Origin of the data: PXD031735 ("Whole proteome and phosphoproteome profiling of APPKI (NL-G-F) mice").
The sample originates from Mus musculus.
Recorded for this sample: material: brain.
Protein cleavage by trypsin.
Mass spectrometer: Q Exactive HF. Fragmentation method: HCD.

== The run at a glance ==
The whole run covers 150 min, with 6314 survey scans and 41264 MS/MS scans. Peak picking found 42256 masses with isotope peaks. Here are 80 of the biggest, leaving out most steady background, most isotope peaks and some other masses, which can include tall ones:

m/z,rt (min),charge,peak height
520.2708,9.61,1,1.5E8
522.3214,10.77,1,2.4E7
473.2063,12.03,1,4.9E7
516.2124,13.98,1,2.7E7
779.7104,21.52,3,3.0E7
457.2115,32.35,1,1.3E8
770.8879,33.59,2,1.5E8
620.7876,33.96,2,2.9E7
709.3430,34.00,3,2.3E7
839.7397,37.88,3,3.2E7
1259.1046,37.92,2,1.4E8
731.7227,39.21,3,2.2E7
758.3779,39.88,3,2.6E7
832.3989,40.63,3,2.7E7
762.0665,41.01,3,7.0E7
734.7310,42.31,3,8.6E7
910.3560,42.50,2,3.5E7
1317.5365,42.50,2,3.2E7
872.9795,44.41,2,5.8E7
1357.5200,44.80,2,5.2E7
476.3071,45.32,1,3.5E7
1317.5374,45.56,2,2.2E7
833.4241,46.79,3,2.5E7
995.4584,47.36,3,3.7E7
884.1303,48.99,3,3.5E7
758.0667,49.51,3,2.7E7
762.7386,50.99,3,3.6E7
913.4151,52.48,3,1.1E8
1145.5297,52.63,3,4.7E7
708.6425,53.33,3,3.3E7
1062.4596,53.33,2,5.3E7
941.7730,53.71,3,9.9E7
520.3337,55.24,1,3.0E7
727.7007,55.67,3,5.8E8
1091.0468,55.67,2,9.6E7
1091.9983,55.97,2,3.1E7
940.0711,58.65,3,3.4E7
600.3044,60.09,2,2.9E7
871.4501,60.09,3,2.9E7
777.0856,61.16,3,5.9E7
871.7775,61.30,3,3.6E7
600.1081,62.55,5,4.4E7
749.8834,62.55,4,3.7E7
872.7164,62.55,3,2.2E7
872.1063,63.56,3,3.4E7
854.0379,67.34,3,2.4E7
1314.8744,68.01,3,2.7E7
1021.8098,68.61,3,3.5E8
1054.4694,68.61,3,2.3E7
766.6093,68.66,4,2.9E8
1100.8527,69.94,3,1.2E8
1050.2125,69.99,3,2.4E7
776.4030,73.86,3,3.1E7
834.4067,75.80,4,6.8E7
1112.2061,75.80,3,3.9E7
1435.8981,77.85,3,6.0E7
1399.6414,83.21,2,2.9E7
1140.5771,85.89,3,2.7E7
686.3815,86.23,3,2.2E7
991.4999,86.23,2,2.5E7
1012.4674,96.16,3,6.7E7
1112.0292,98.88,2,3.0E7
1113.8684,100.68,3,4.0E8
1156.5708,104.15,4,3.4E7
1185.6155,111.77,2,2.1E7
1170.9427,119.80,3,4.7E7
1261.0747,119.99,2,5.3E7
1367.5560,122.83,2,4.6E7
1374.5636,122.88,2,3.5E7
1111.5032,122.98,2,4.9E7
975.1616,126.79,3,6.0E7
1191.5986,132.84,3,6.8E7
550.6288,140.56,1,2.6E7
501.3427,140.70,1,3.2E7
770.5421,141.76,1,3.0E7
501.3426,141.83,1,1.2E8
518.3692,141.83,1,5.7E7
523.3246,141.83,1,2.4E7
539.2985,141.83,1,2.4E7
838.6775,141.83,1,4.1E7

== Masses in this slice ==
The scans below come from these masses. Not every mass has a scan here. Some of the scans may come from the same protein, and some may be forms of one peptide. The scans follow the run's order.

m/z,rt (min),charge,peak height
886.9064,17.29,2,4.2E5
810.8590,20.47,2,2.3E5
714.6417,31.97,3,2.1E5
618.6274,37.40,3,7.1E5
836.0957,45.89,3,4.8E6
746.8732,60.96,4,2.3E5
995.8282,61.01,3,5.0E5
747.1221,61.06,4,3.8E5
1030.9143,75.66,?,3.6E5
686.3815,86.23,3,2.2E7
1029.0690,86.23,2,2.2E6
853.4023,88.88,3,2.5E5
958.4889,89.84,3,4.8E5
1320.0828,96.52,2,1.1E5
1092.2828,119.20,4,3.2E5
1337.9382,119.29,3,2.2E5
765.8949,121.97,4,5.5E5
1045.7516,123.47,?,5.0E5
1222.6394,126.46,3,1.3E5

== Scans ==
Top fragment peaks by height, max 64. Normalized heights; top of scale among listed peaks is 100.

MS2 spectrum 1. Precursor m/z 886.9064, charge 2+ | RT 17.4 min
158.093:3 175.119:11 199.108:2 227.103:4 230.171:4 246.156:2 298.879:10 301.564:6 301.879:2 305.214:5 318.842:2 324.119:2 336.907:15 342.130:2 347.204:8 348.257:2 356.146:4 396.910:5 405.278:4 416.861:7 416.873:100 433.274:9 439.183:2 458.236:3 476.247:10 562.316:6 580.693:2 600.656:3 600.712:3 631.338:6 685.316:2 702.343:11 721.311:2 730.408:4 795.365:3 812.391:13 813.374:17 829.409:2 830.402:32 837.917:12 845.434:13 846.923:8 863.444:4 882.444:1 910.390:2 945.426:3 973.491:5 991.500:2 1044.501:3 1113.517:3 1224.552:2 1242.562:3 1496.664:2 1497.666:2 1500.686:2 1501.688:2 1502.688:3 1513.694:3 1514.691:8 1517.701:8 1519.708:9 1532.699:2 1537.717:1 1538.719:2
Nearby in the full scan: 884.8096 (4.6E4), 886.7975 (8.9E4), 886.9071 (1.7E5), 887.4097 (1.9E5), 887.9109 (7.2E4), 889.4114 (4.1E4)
Peak annotations: 175.119 is y1, 246.156 is y2, 347.204 is y3, 476.247 is y4, 702.343 is y6, 830.402 is y7, 945.426 is y8, 1044.501 is y9, 433.274 is b1, 562.316 is b2, 158.093 is y1-NH3, 458.236 is y4-H2O, 685.316 is y6-NH3, 812.391 is y7-H2O, 813.374 is y7-NH3, 1113.517 is y10-H3PO4, 1242.562 is y11-H3PO4, 631.338 is b3-H3PO4, 730.408 is b4-H3PO4, 845.434 is b5-H3PO4, 973.491 is b6-H3PO4, 405.278 is a1, 837.917 is precursor-H3PO4²⁺, 199.108 is int. PE-CO, 227.103 is int. PE, 356.146 is int. PEE, 305.214 is tag ion
Peptide: (+304.21)-QES(+79.97)VDQPEETAR
Conf.: 0.99

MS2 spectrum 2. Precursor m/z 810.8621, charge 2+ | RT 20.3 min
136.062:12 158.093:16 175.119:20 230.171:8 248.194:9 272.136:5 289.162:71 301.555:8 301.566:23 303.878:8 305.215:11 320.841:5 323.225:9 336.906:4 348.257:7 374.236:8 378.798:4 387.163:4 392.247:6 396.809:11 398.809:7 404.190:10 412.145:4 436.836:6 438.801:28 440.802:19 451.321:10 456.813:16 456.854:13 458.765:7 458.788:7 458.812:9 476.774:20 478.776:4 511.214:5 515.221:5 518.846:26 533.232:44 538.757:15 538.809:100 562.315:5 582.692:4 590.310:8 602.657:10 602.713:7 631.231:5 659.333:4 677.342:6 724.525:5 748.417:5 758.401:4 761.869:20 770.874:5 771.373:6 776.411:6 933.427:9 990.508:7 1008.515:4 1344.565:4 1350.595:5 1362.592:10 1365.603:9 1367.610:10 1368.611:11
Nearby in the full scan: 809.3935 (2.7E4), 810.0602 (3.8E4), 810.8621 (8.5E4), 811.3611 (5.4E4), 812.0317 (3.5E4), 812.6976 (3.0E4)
Peak annotations: 175.119 is y1, 289.162 is y3, 404.190 is y4, 533.232 is y5, 933.427 is y9, 392.247 is b1, 158.093 is y1-NH3, 272.136 is y3-NH3, 387.163 is y4-NH3, 515.221 is y5-H2O, 631.231 is y6-NH3, 590.310 is b3-H3PO4, 677.342 is b4-H3PO4, 776.411 is b5-H3PO4, 990.508 is b7-H3PO4, 761.869 is precursor-H3PO4²⁺, 305.215 is tag ion
Peptide: (+304.21)-SS(+79.97)ESVVDEDGGR
Conf.: 0.80
Also possible: (+304.21)-S(+79.97)SESVVDEDGGR (0.15)

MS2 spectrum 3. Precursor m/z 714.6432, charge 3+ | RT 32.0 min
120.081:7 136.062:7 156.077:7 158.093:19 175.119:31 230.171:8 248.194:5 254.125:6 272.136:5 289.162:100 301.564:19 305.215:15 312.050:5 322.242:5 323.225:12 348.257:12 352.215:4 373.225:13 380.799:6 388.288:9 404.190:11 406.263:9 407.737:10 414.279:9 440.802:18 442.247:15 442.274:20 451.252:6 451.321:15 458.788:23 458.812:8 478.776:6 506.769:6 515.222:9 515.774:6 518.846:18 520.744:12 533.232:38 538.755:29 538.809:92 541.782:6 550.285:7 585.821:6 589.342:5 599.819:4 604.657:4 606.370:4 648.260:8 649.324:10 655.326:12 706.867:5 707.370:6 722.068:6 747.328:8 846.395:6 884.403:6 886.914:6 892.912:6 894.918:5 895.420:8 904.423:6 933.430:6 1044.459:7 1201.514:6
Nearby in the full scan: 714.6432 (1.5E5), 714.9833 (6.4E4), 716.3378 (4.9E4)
Peak annotations: 175.119 is y1, 289.162 is y3, 404.190 is y4, 533.232 is y5, 648.260 is y6, 747.328 is y7, 846.395 is y8, 442.274 is b1, 589.342 is b2, 373.225 is b3²⁺, 158.093 is y1-NH3, 272.136 is y3-NH3, 515.222 is y5-H2O, 1044.459 is y10-H3PO4, 895.420 is b4-NH3, 407.737 is b4-H3PO4²⁺, 451.252 is b5-H3PO4²⁺, 515.774 is b6-H3PO4²⁺, 414.279 is a1, 120.081 is Imm-F, 305.215 is tag ion
Peptide: (+304.21)-HFRS(+79.97)SES(+79.97)VVDEDGGR picked at isotope +1
Conf.: 0.85
Also possible: (+304.21)-HFRSS(+79.97)ES(+79.97)VVDEDGGR picked at isotope +1 (0.10)

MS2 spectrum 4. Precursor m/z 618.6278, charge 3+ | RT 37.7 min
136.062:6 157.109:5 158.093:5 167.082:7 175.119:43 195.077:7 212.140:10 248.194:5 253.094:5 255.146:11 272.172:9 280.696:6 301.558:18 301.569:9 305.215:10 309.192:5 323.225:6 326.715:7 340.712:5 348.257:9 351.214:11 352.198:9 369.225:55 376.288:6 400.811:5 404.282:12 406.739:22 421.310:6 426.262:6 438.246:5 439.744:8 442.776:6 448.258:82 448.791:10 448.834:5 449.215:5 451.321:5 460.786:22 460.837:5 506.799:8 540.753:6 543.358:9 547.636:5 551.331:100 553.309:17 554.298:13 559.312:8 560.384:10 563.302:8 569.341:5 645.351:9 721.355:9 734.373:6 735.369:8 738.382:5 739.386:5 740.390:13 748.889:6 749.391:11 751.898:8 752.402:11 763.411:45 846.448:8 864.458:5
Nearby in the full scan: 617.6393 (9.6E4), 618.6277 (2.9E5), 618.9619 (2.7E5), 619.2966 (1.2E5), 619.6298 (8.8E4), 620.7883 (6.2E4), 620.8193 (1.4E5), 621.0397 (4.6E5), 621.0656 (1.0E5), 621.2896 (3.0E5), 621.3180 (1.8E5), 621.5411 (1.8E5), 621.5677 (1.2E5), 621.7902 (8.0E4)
Peak annotations: 175.119 is y1, 272.172 is y2, 369.225 is y3, 404.282 is b1, 560.384 is b2, 280.696 is b2²⁺, 406.739 is b4²⁺, 157.109 is y1-H2O, 158.093 is y1-NH3, 255.146 is y2-NH3, 351.214 is y3-H2O, 352.198 is y3-NH3, 438.246 is y4-H3PO4, 551.331 is y5-H3PO4, 763.411 is y7-H3PO4, 543.358 is b2-NH3, 340.712 is b3-NH3²⁺, 448.258 is b5-H3PO4²⁺, 554.298 is b7-H3PO4²⁺, 376.288 is a1, 253.094 is int. HD, 305.215 is tag ion
Peptide: (+304.21)-VRHDT(+79.97)PDLS(+79.97)PPR
Conf.: 0.99

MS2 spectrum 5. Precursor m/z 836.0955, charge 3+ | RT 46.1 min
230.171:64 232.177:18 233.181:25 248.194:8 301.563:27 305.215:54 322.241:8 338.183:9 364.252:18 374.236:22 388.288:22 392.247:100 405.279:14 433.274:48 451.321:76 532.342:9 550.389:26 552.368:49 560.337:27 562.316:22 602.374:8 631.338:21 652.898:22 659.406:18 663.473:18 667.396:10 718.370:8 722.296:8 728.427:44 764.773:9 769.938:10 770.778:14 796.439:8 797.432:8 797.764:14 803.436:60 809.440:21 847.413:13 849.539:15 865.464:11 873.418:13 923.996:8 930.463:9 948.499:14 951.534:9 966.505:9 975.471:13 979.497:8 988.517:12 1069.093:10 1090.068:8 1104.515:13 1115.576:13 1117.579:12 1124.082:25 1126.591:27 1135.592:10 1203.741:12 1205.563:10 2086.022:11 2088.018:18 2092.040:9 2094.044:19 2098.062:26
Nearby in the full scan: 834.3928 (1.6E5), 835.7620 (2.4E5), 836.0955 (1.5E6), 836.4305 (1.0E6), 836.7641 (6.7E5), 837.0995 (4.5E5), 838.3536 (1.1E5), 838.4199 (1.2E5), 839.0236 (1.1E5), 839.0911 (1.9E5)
Peak annotations: 451.321 is y1, 550.389 is y2, 663.473 is y3, 849.539 is y5, 1203.741 is y8, 602.374 is y8²⁺, 652.898 is y9²⁺, 433.274 is b1, 562.316 is b2, 923.996 is y14-H3PO4²⁺, 988.517 is y15-H3PO4²⁺, 631.338 is b3-H3PO4, 718.370 is b4-H3PO4, 847.413 is b5-H3PO4, 975.471 is b6-H3PO4, 1104.515 is b7-H3PO4, 1205.563 is b8-H3PO4, 873.418 is b13-H3PO4²⁺, 979.497 is b15-H3PO4²⁺, 405.279 is a1, 803.436 is precursor-H3PO4³⁺, 305.215 is tag ion
Peptide: (+304.21)-QES(+79.97)SEQETPTRGELVK(+304.21)
Conf.: 0.70
Also possible: (+304.21)-QESS(+79.97)EQETPTRGELVK(+304.21) (0.30)

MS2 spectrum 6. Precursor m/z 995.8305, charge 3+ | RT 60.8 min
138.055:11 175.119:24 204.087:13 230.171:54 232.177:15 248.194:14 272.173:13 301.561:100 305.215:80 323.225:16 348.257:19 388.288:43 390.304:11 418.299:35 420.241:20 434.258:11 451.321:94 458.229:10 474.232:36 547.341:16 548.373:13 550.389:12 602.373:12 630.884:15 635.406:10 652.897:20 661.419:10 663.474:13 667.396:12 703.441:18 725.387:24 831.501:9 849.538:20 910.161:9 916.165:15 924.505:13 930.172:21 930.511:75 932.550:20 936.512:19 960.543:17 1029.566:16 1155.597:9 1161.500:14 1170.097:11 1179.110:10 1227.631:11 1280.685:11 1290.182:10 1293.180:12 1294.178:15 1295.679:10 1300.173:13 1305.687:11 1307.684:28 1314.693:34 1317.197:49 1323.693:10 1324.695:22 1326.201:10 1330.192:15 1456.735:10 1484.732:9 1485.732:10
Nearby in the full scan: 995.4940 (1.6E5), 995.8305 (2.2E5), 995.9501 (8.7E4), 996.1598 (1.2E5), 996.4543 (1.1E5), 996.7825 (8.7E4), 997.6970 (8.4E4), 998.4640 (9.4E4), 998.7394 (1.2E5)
Peak annotations: 451.321 is y1, 550.389 is y2, 663.474 is y3, 849.538 is y5, 602.373 is y8²⁺, 652.897 is y9²⁺, 418.299 is b1, 547.341 is b2, 703.441 is b3, 831.501 is b4, 960.543 is b5, 1161.500 is b16²⁺, 1029.566 is b6-H3PO4, 390.304 is a1, 932.550 is a5, 305.215 is tag ion
Peptide: (+304.21)-IERQES(+79.97)S(+79.97)EQETPTRGELVK(+304.21) picked at isotope +1
Conf.: 0.90

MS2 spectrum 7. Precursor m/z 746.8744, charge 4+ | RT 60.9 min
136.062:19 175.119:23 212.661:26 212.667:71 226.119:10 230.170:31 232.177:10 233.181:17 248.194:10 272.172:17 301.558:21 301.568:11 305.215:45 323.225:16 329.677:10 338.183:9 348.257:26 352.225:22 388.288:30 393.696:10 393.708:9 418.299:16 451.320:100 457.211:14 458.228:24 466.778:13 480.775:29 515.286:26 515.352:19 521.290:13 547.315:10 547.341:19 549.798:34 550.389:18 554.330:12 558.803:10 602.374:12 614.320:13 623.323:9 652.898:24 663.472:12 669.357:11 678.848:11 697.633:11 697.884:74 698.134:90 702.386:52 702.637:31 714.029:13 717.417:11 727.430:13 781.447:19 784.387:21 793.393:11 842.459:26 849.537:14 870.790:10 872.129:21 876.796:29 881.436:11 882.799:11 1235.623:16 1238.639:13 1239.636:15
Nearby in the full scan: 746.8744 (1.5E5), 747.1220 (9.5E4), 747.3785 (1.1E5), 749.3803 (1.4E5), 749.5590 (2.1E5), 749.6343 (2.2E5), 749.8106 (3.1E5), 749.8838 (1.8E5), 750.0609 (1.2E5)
Peak annotations: 451.320 is y1, 550.389 is y2, 663.472 is y3, 849.537 is y5, 602.374 is y8²⁺, 418.299 is b1, 547.341 is b2, 352.225 is b3²⁺, 480.775 is b5²⁺, 515.286 is b6-H3PO4²⁺, 558.803 is b7-H3PO4²⁺, 623.323 is b8-H3PO4²⁺, 305.215 is tag ion
Peptide: (+304.21)-IERQES(+79.97)SEQET(+79.97)PTRGELVK(+304.21)
Conf.: 0.60
Also possible: (+304.21)-IERQES(+79.97)S(+79.97)EQETPTRGELVK(+304.21) (0.30); (+304.21)-IERQESS(+79.97)EQET(+79.97)PTRGELVK(+304.21) (0.05)

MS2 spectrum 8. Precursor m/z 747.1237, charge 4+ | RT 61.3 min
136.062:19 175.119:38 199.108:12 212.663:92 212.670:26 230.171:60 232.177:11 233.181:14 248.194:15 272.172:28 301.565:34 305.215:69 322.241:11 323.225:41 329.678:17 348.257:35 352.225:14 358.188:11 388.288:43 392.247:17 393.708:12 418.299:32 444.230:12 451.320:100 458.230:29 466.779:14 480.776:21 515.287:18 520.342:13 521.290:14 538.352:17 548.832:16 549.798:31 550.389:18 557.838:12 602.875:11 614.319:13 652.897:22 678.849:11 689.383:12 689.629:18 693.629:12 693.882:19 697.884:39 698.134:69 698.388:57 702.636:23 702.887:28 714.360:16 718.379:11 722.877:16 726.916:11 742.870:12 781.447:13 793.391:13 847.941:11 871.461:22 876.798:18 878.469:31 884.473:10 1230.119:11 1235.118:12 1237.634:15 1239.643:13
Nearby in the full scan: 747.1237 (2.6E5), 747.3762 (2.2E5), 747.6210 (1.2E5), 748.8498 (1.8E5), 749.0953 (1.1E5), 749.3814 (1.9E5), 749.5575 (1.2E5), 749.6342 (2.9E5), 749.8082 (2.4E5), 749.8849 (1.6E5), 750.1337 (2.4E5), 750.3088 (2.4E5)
Peak annotations: 451.320 is y1, 550.389 is y2, 652.897 is y9²⁺, 781.447 is y11²⁺, 418.299 is b1, 352.225 is b3²⁺, 480.776 is b5²⁺, 515.287 is b6-H3PO4²⁺, 305.215 is tag ion
Peptide: (+304.21)-IERQES(+79.97)S(+79.97)EQETPTRGELVK(+304.21) picked at isotope +1
Conf.: 0.80

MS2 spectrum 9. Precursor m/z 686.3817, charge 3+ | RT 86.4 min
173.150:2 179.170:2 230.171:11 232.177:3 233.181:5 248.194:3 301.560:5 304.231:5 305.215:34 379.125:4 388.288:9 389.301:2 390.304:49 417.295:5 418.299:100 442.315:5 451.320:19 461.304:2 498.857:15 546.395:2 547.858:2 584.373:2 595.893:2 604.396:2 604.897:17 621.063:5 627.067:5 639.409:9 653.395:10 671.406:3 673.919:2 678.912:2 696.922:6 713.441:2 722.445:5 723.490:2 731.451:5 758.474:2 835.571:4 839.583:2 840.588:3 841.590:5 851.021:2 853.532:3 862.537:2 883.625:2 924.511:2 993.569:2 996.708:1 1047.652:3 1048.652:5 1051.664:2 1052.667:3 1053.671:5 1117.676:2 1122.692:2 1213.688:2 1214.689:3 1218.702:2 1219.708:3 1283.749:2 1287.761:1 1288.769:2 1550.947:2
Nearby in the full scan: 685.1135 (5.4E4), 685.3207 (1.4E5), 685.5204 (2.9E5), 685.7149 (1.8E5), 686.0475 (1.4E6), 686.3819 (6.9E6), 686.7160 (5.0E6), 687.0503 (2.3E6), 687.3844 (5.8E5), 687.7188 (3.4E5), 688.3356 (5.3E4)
Peak annotations: 451.320 is y1, 883.625 is y2, 442.315 is y2²⁺, 996.708 is y3, 498.857 is y3²⁺, 604.897 is y5²⁺, 418.299 is b1, 547.858 is y4-NH3²⁺, 595.893 is y5-H2O²⁺, 639.409 is y6-H3PO4²⁺, 584.373 is b3-H3PO4, 390.304 is a1, 546.395 is int. LK(+304.21), 758.474 is int. PDLK(+304.21), 305.215 is tag ion
Peptide: (+304.21)-IPS(+79.97)S(+79.97)PDLK(+304.21)K(+304.21)
Conf.: 0.99

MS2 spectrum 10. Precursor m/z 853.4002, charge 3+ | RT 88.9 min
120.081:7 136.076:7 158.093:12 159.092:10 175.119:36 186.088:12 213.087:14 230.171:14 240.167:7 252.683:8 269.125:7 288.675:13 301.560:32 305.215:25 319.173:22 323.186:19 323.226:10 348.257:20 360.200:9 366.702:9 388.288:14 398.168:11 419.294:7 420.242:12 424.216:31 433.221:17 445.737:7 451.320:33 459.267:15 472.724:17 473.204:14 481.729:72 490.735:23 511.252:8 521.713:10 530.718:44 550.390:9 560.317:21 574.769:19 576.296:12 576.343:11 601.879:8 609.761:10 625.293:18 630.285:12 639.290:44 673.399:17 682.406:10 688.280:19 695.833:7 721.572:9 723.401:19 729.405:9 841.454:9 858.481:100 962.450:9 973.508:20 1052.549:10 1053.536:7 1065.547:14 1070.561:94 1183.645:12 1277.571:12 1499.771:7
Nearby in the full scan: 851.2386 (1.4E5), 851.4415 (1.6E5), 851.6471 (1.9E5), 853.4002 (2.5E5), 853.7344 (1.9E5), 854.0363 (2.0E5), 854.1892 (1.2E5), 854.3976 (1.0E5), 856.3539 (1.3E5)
Peak annotations: 175.119 is y1, 360.200 is y3, 459.267 is y4, 560.317 is y5, 673.399 is y6, 858.481 is y8, 973.508 is y9, 1070.561 is y10, 1183.645 is y11, 576.343 is b2, 288.675 is b2²⁺, 473.204 is b5²⁺, 530.718 is b6²⁺, 688.280 is b8²⁺, 158.093 is y1-NH3, 841.454 is y8-NH3, 1052.549 is y10-H2O, 1053.536 is y10-NH3, 323.186 is b3-H3PO4²⁺, 366.702 is b4-H3PO4²⁺, 424.216 is b5-H3PO4²⁺, 962.450 is b6-H3PO4, 481.729 is b6-H3PO4²⁺, 521.713 is b6-H2O²⁺, 574.769 is b7-H3PO4²⁺, 1277.571 is b8-H3PO4, 639.290 is b8-H3PO4²⁺, 695.833 is b9-H3PO4²⁺, 186.088 is int. GQ, 213.087 is int. PD, 398.168 is int. PDGQ, 511.252 is int. PDGQI, 159.092 is Imm-W, 305.215 is tag ion
Peptide: (+304.21)-RDS(+79.97)SDDWEIPDGQITVGQR
Conf.: 0.90
Also possible: (+304.21)-RDSS(+79.97)DDWEIPDGQITVGQR (0.10)

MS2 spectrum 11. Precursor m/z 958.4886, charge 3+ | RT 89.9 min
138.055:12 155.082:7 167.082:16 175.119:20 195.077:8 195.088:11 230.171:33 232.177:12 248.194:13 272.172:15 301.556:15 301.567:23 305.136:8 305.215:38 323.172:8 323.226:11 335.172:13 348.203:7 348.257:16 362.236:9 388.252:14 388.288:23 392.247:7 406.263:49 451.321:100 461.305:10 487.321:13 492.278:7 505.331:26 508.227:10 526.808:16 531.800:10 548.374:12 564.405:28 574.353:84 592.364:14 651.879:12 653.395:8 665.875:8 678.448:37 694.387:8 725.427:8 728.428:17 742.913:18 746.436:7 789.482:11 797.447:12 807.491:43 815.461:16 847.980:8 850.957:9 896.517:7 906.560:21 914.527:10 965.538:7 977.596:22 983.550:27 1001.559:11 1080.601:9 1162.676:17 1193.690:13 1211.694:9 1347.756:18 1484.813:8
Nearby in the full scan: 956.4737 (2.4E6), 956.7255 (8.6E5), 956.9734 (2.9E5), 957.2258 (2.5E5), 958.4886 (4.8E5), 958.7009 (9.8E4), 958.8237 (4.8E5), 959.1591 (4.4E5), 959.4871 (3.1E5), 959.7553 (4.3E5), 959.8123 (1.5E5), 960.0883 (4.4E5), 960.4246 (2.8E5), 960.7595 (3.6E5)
Peak annotations: 451.321 is y1, 564.405 is y2, 678.448 is y3, 807.491 is y4, 906.560 is y5, 977.596 is y6, 1162.676 is y8, 1347.756 is y10, 1484.813 is y11, 742.913 is y11²⁺, 847.980 is y13²⁺, 406.263 is b1, 505.331 is b2, 592.364 is b3, 746.436 is b5, 789.482 is y4-H2O, 665.875 is y10-NH3²⁺, 487.321 is b2-H2O, 574.353 is b3-H2O, 728.428 is b5-H2O, 815.461 is b6-H3PO4, 914.527 is b7-H3PO4, 155.082 is int. PG, 195.088 is int. HG, 348.203 is int. PIH, 305.215 is tag ion
Peptide: (+304.21)-TVSPGS(+79.97)VS(+79.97)PIHGQGQAVENLK(+304.21)
Conf.: 0.95

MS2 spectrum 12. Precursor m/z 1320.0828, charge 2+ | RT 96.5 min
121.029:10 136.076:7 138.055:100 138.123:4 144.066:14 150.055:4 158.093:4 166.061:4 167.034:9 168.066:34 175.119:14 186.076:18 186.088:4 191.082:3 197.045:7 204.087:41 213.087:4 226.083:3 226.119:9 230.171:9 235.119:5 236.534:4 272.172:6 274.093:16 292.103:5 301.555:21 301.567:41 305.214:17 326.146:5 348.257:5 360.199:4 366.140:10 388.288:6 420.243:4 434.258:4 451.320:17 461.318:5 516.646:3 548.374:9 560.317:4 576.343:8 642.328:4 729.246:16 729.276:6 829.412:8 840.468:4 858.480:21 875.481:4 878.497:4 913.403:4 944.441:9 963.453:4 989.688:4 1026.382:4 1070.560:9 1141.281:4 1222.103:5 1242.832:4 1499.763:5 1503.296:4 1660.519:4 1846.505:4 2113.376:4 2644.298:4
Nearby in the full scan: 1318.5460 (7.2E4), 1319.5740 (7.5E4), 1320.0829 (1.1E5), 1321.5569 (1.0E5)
Peak annotations: 175.119 is y1, 360.199 is y3, 560.317 is y5, 858.480 is y8, 1070.560 is y10, 461.318 is b1, 576.343 is b2, 158.093 is y1-NH3, 840.468 is y8-H2O, 305.214 is tag ion
Peptide: (+304.21)-RDS(+79.97)S(+79.97)DDWEIPDGQITVGQR picked at isotope +1
Conf.: 0.80

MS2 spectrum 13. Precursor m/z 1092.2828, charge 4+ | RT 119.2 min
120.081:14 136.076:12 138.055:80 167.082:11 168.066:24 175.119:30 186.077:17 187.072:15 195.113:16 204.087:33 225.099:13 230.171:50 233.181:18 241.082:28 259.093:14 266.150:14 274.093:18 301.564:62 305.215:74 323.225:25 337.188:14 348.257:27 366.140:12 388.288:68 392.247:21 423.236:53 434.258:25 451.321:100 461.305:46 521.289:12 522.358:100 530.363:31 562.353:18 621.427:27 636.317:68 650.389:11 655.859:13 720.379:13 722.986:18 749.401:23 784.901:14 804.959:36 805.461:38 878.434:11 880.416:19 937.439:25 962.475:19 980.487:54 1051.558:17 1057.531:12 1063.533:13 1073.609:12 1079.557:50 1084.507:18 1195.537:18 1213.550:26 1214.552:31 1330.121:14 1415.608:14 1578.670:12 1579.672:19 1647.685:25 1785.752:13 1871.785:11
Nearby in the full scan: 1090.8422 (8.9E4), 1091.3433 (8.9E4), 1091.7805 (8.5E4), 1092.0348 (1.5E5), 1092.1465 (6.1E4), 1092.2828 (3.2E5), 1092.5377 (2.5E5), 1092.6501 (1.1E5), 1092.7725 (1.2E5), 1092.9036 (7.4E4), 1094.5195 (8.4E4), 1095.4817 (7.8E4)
Peak annotations: 175.119 is y1, 423.236 is y3, 880.416 is y8, 937.439 is y9, 1084.507 is y10, 1213.550 is y11, 1415.608 is y13, 1578.670 is y14, 392.247 is b1, 521.289 is b2, 636.317 is b3, 749.401 is b4, 980.487 is b7, 1079.557 is b8, 804.959 is b10²⁺, 1195.537 is y11-H2O, 1647.685 is y15-H3PO4, 1871.785 is y17-H3PO4, 962.475 is b7-H2O, 1051.558 is a8, 266.150 is int. PPA, 337.188 is int. PPAA, 120.081 is Imm-F, 136.076 is Imm-Y, 305.215 is tag ion, 805.461 is b10²⁺ isotope, 1214.552 is y11 isotope, 1579.672 is y14 isotope
Peptide: (+304.21)-SEDLSSGVPK(+304.21)PPAASILHSHS(+79.97)YSDEFGPSGTDFTR picked at isotope +2
Conf.: 0.75
Also possible: (+304.21)-SEDLSSGVPK(+304.21)PPAASILHS(+79.97)HSYSDEFGPSGTDFTR picked at isotope +2 (0.15); (+304.21)-SEDLSSGVPK(+304.21)PPAAS(+79.97)ILHSHSYSDEFGPSGTDFTR picked at isotope +2 (0.05)

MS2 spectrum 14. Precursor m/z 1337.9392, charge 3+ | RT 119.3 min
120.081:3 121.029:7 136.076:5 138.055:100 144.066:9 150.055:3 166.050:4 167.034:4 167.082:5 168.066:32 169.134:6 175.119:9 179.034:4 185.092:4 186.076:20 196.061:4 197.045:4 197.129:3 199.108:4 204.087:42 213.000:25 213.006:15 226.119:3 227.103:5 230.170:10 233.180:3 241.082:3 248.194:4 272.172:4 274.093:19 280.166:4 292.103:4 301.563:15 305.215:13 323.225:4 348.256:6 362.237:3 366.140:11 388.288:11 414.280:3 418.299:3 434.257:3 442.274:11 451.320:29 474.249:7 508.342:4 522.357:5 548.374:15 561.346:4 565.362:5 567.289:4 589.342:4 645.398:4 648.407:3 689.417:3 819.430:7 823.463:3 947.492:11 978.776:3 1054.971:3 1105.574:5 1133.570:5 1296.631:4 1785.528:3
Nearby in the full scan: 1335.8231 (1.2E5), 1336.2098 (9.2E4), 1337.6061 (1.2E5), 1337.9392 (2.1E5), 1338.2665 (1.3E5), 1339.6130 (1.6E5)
Peak annotations: 451.320 is y1, 508.342 is y2, 565.362 is y3, 823.463 is y7, 442.274 is b1, 589.342 is b2, 819.430 is b4, 947.492 is b5, 474.249 is b5²⁺, 1133.570 is b6, 567.289 is b6²⁺, 1296.631 is b7, 414.280 is a1, 561.346 is a2, 1105.574 is a6, 120.081 is Imm-F, 136.076 is Imm-Y, 305.215 is tag ion
Peptide: (+304.21)-HFTEQWYPVTLPTGSGGSGGM(+15.99)GS(+79.97)GGGGGS(+79.97)GGGSGGK(+304.21) picked at isotope +2
Conf.: 0.10
Also possible: (+304.21)-HFTEQWYPVTLPTGSGGS(+79.97)GGM(+15.99)GSGGGGGS(+79.97)GGGSGGK(+304.21) picked at isotope +2 (0.10); (+304.21)-HFTEQWYPVTLPTGS(+79.97)GGSGGM(+15.99)GSGGGGGS(+79.97)GGGSGGK(+304.21) picked at isotope +2 (0.10); (+304.21)-HFTEQWYPVT(+79.97)LPTGSGGSGGM(+15.99)GSGGGGGS(+79.97)GGGSGGK(+304.21) picked at isotope +2 (0.05)

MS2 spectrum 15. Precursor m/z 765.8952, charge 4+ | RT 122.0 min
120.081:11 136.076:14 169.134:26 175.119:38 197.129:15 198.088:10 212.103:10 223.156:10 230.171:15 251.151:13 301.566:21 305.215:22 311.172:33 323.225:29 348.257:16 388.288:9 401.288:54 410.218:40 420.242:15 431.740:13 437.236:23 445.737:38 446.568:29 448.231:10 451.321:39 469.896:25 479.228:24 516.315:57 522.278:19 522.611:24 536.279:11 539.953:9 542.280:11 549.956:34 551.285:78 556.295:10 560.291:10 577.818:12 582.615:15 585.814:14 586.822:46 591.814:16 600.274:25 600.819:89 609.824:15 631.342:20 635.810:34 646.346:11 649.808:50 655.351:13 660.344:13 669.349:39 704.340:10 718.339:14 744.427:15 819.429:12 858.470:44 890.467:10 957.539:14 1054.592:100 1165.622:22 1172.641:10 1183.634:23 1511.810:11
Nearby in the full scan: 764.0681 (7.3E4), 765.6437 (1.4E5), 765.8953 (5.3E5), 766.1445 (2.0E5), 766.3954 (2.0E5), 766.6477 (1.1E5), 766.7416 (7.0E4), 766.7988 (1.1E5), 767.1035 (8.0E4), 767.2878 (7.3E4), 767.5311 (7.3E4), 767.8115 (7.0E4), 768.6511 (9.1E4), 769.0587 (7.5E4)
Peak annotations: 175.119 is y1, 401.288 is y3, 516.315 is y4, 631.342 is y5, 744.427 is y6, 858.470 is y7, 957.539 is y8, 1054.592 is y9, 1183.634 is y10, 1511.810 is y13, 420.242 is b1, 600.274 is b8²⁺, 649.808 is b9²⁺, 718.339 is b10²⁺, 479.228 is b10³⁺, 1165.622 is y10-H2O, 646.346 is b3-NH3, 819.429 is b5-H3PO4, 410.218 is b5-H3PO4²⁺, 890.467 is b6-H3PO4, 445.737 is b6-H3PO4²⁺, 551.285 is b8-H3PO4²⁺, 600.819 is b9-H3PO4²⁺, 669.349 is b10-H3PO4²⁺, 169.134 is int. PV-CO, 197.129 is int. PV, 212.103 is int. PN, 223.156 is int. HI-CO, 251.151 is int. HI, 311.172 is int. PNV, 448.231 is int. PNVH, 305.215 is tag ion
Peptide: (+304.21)-DRSSS(+79.97)APNVHINTIEPVNIDDLIR picked at isotope +1
Conf.: 0.50
Also possible: (+304.21)-DRSS(+79.97)SAPNVHINTIEPVNIDDLIR picked at isotope +1 (0.35); (+304.21)-DRS(+79.97)SSAPNVHINTIEPVNIDDLIR picked at isotope +1 (0.10)

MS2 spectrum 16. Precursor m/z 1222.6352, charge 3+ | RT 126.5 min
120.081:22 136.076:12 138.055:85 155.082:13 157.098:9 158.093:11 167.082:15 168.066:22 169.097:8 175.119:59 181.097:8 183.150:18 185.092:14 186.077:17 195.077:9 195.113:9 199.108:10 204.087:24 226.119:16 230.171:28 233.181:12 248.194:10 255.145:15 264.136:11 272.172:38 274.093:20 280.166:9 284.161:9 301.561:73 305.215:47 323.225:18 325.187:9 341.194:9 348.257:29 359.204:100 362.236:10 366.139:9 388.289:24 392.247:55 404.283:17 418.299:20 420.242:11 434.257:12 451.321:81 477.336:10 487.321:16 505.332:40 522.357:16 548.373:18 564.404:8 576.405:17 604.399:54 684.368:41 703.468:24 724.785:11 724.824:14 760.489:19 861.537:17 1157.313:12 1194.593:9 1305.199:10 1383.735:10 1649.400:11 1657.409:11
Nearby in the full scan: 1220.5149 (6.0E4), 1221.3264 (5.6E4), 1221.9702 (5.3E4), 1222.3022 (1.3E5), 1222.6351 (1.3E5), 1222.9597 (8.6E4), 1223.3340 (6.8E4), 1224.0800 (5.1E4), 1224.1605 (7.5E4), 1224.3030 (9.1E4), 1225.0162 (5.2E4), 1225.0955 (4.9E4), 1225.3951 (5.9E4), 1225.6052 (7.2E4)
Peak annotations: 175.119 is y1, 272.172 is y2, 359.204 is y3, 684.368 is y6, 392.247 is b1, 505.332 is b2, 604.399 is b3, 703.468 is b4, 760.489 is b5, 861.537 is b6, 158.093 is y1-NH3, 255.145 is y2-NH3, 341.194 is y3-H2O, 487.321 is b2-H2O, 477.336 is a2, 576.405 is a3, 284.161 is int. SVP, 305.215 is tag ion
Peptide: (+304.21)-SLVVGTPS(+79.97)PTLSRPLSPLSVPTAGNS(+79.97)PLDSPR picked at isotope +2
Conf.: 0.30
Also possible: (+304.21)-SLVVGTPS(+79.97)PTLSRPLS(+79.97)PLSVPTAGNSPLDSPR picked at isotope +2 (0.15); (+304.21)-SLVVGTPSPTLSRPLS(+79.97)PLSVPTAGNS(+79.97)PLDSPR picked at isotope +2 (0.05); (+304.21)-SLVVGTPS(+79.97)PTLSRPLSPLS(+79.97)VPTAGNSPLDSPR picked at isotope +2 (0.05)

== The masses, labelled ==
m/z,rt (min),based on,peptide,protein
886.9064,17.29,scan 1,(+304.21)-QES(+79.97)VDQPEETAR,Sptbn4
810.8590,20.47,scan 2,(+304.21)-SS(+79.97)ESVVDEDGGR (site uncertain),Mast3
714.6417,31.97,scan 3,(+304.21)-HFRS(+79.97)SES(+79.97)VVDEDGGR picked at isotope +1 (site uncertain),Mast3
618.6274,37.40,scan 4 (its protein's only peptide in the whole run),(+304.21)-VRHDT(+79.97)PDLS(+79.97)PPR,Bud13 (rests on one peptide)
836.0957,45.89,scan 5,(+304.21)-QES(+79.97)SEQETPTRGELVK(+304.21) (site uncertain),Sptbn4
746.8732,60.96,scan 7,(+304.21)-IERQES(+79.97)SEQET(+79.97)PTRGELVK(+304.21) (site uncertain),Sptbn4
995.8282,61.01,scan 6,(+304.21)-IERQES(+79.97)S(+79.97)EQETPTRGELVK(+304.21) picked at isotope +1,Sptbn4
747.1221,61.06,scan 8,(+304.21)-IERQES(+79.97)S(+79.97)EQETPTRGELVK(+304.21) picked at isotope +1 (uncertain),"Sptbn4, if the peptide is right"
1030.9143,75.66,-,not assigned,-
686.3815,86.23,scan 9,(+304.21)-IPS(+79.97)S(+79.97)PDLK(+304.21)K(+304.21),Kcna2
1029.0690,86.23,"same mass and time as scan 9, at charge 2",(+304.21)-IPS(+79.97)S(+79.97)PDLK(+304.21)K(+304.21),Kcna2
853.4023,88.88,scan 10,(+304.21)-RDS(+79.97)SDDWEIPDGQITVGQR (site uncertain),Braf
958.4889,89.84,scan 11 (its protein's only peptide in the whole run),(+304.21)-TVSPGS(+79.97)VS(+79.97)PIHGQGQAVENLK(+304.21),Itsn2 (rests on one peptide)
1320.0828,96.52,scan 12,(+304.21)-RDS(+79.97)S(+79.97)DDWEIPDGQITVGQR picked at isotope +1 (uncertain),"Braf, if the peptide is right"
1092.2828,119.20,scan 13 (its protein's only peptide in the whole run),(+304.21)-SEDLSSGVPK(+304.21)PPAASILHSHS(+79.97)YSDEFGPSGTDFTR picked at isotope +2 (site uncertain),Syngap1 (rests on one peptide)
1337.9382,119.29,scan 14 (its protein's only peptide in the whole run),(+304.21)-HFTEQWYPVTLPTGSGGSGGM(+15.99)GS(+79.97)GGGGGS(+79.97)GGGSGGK(+304.21) picked at isotope +2 (only a guess),"Syngap1, if the peptide is right (rests on one peptide)"
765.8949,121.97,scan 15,(+304.21)-DRSSS(+79.97)APNVHINTIEPVNIDDLIR picked at isotope +1 (site uncertain),Braf
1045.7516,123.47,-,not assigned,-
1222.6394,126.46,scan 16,(+304.21)-SLVVGTPS(+79.97)PTLSRPLSPLSVPTAGNS(+79.97)PLDSPR picked at isotope +2 (only a guess),"Mast3, if the peptide is right"

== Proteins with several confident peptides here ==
- Scans 1, 5, 6 and 7: 3 peptides of Spectrin beta chain (Sptbn4, Q8VIE5). These scans cover residues 2248-2259 and 2296-2314 of its 2561 residues. Scan 8 may belong here too.
- Scans 2 and 3: 2 peptides of Microtubule-associated serine/threonine-protein kinase 3 (Mast3, Q3U214). These scans cover residues 153-167 of its 1321 residues. Scan 16 may belong here too.
- Scans 10 and 15: 2 peptides of Serine/threonine-protein kinase B-raf (Braf, P28028). These scans cover residues 344-367 and 429-447 of its 751 residues. Scan 12 may belong here too.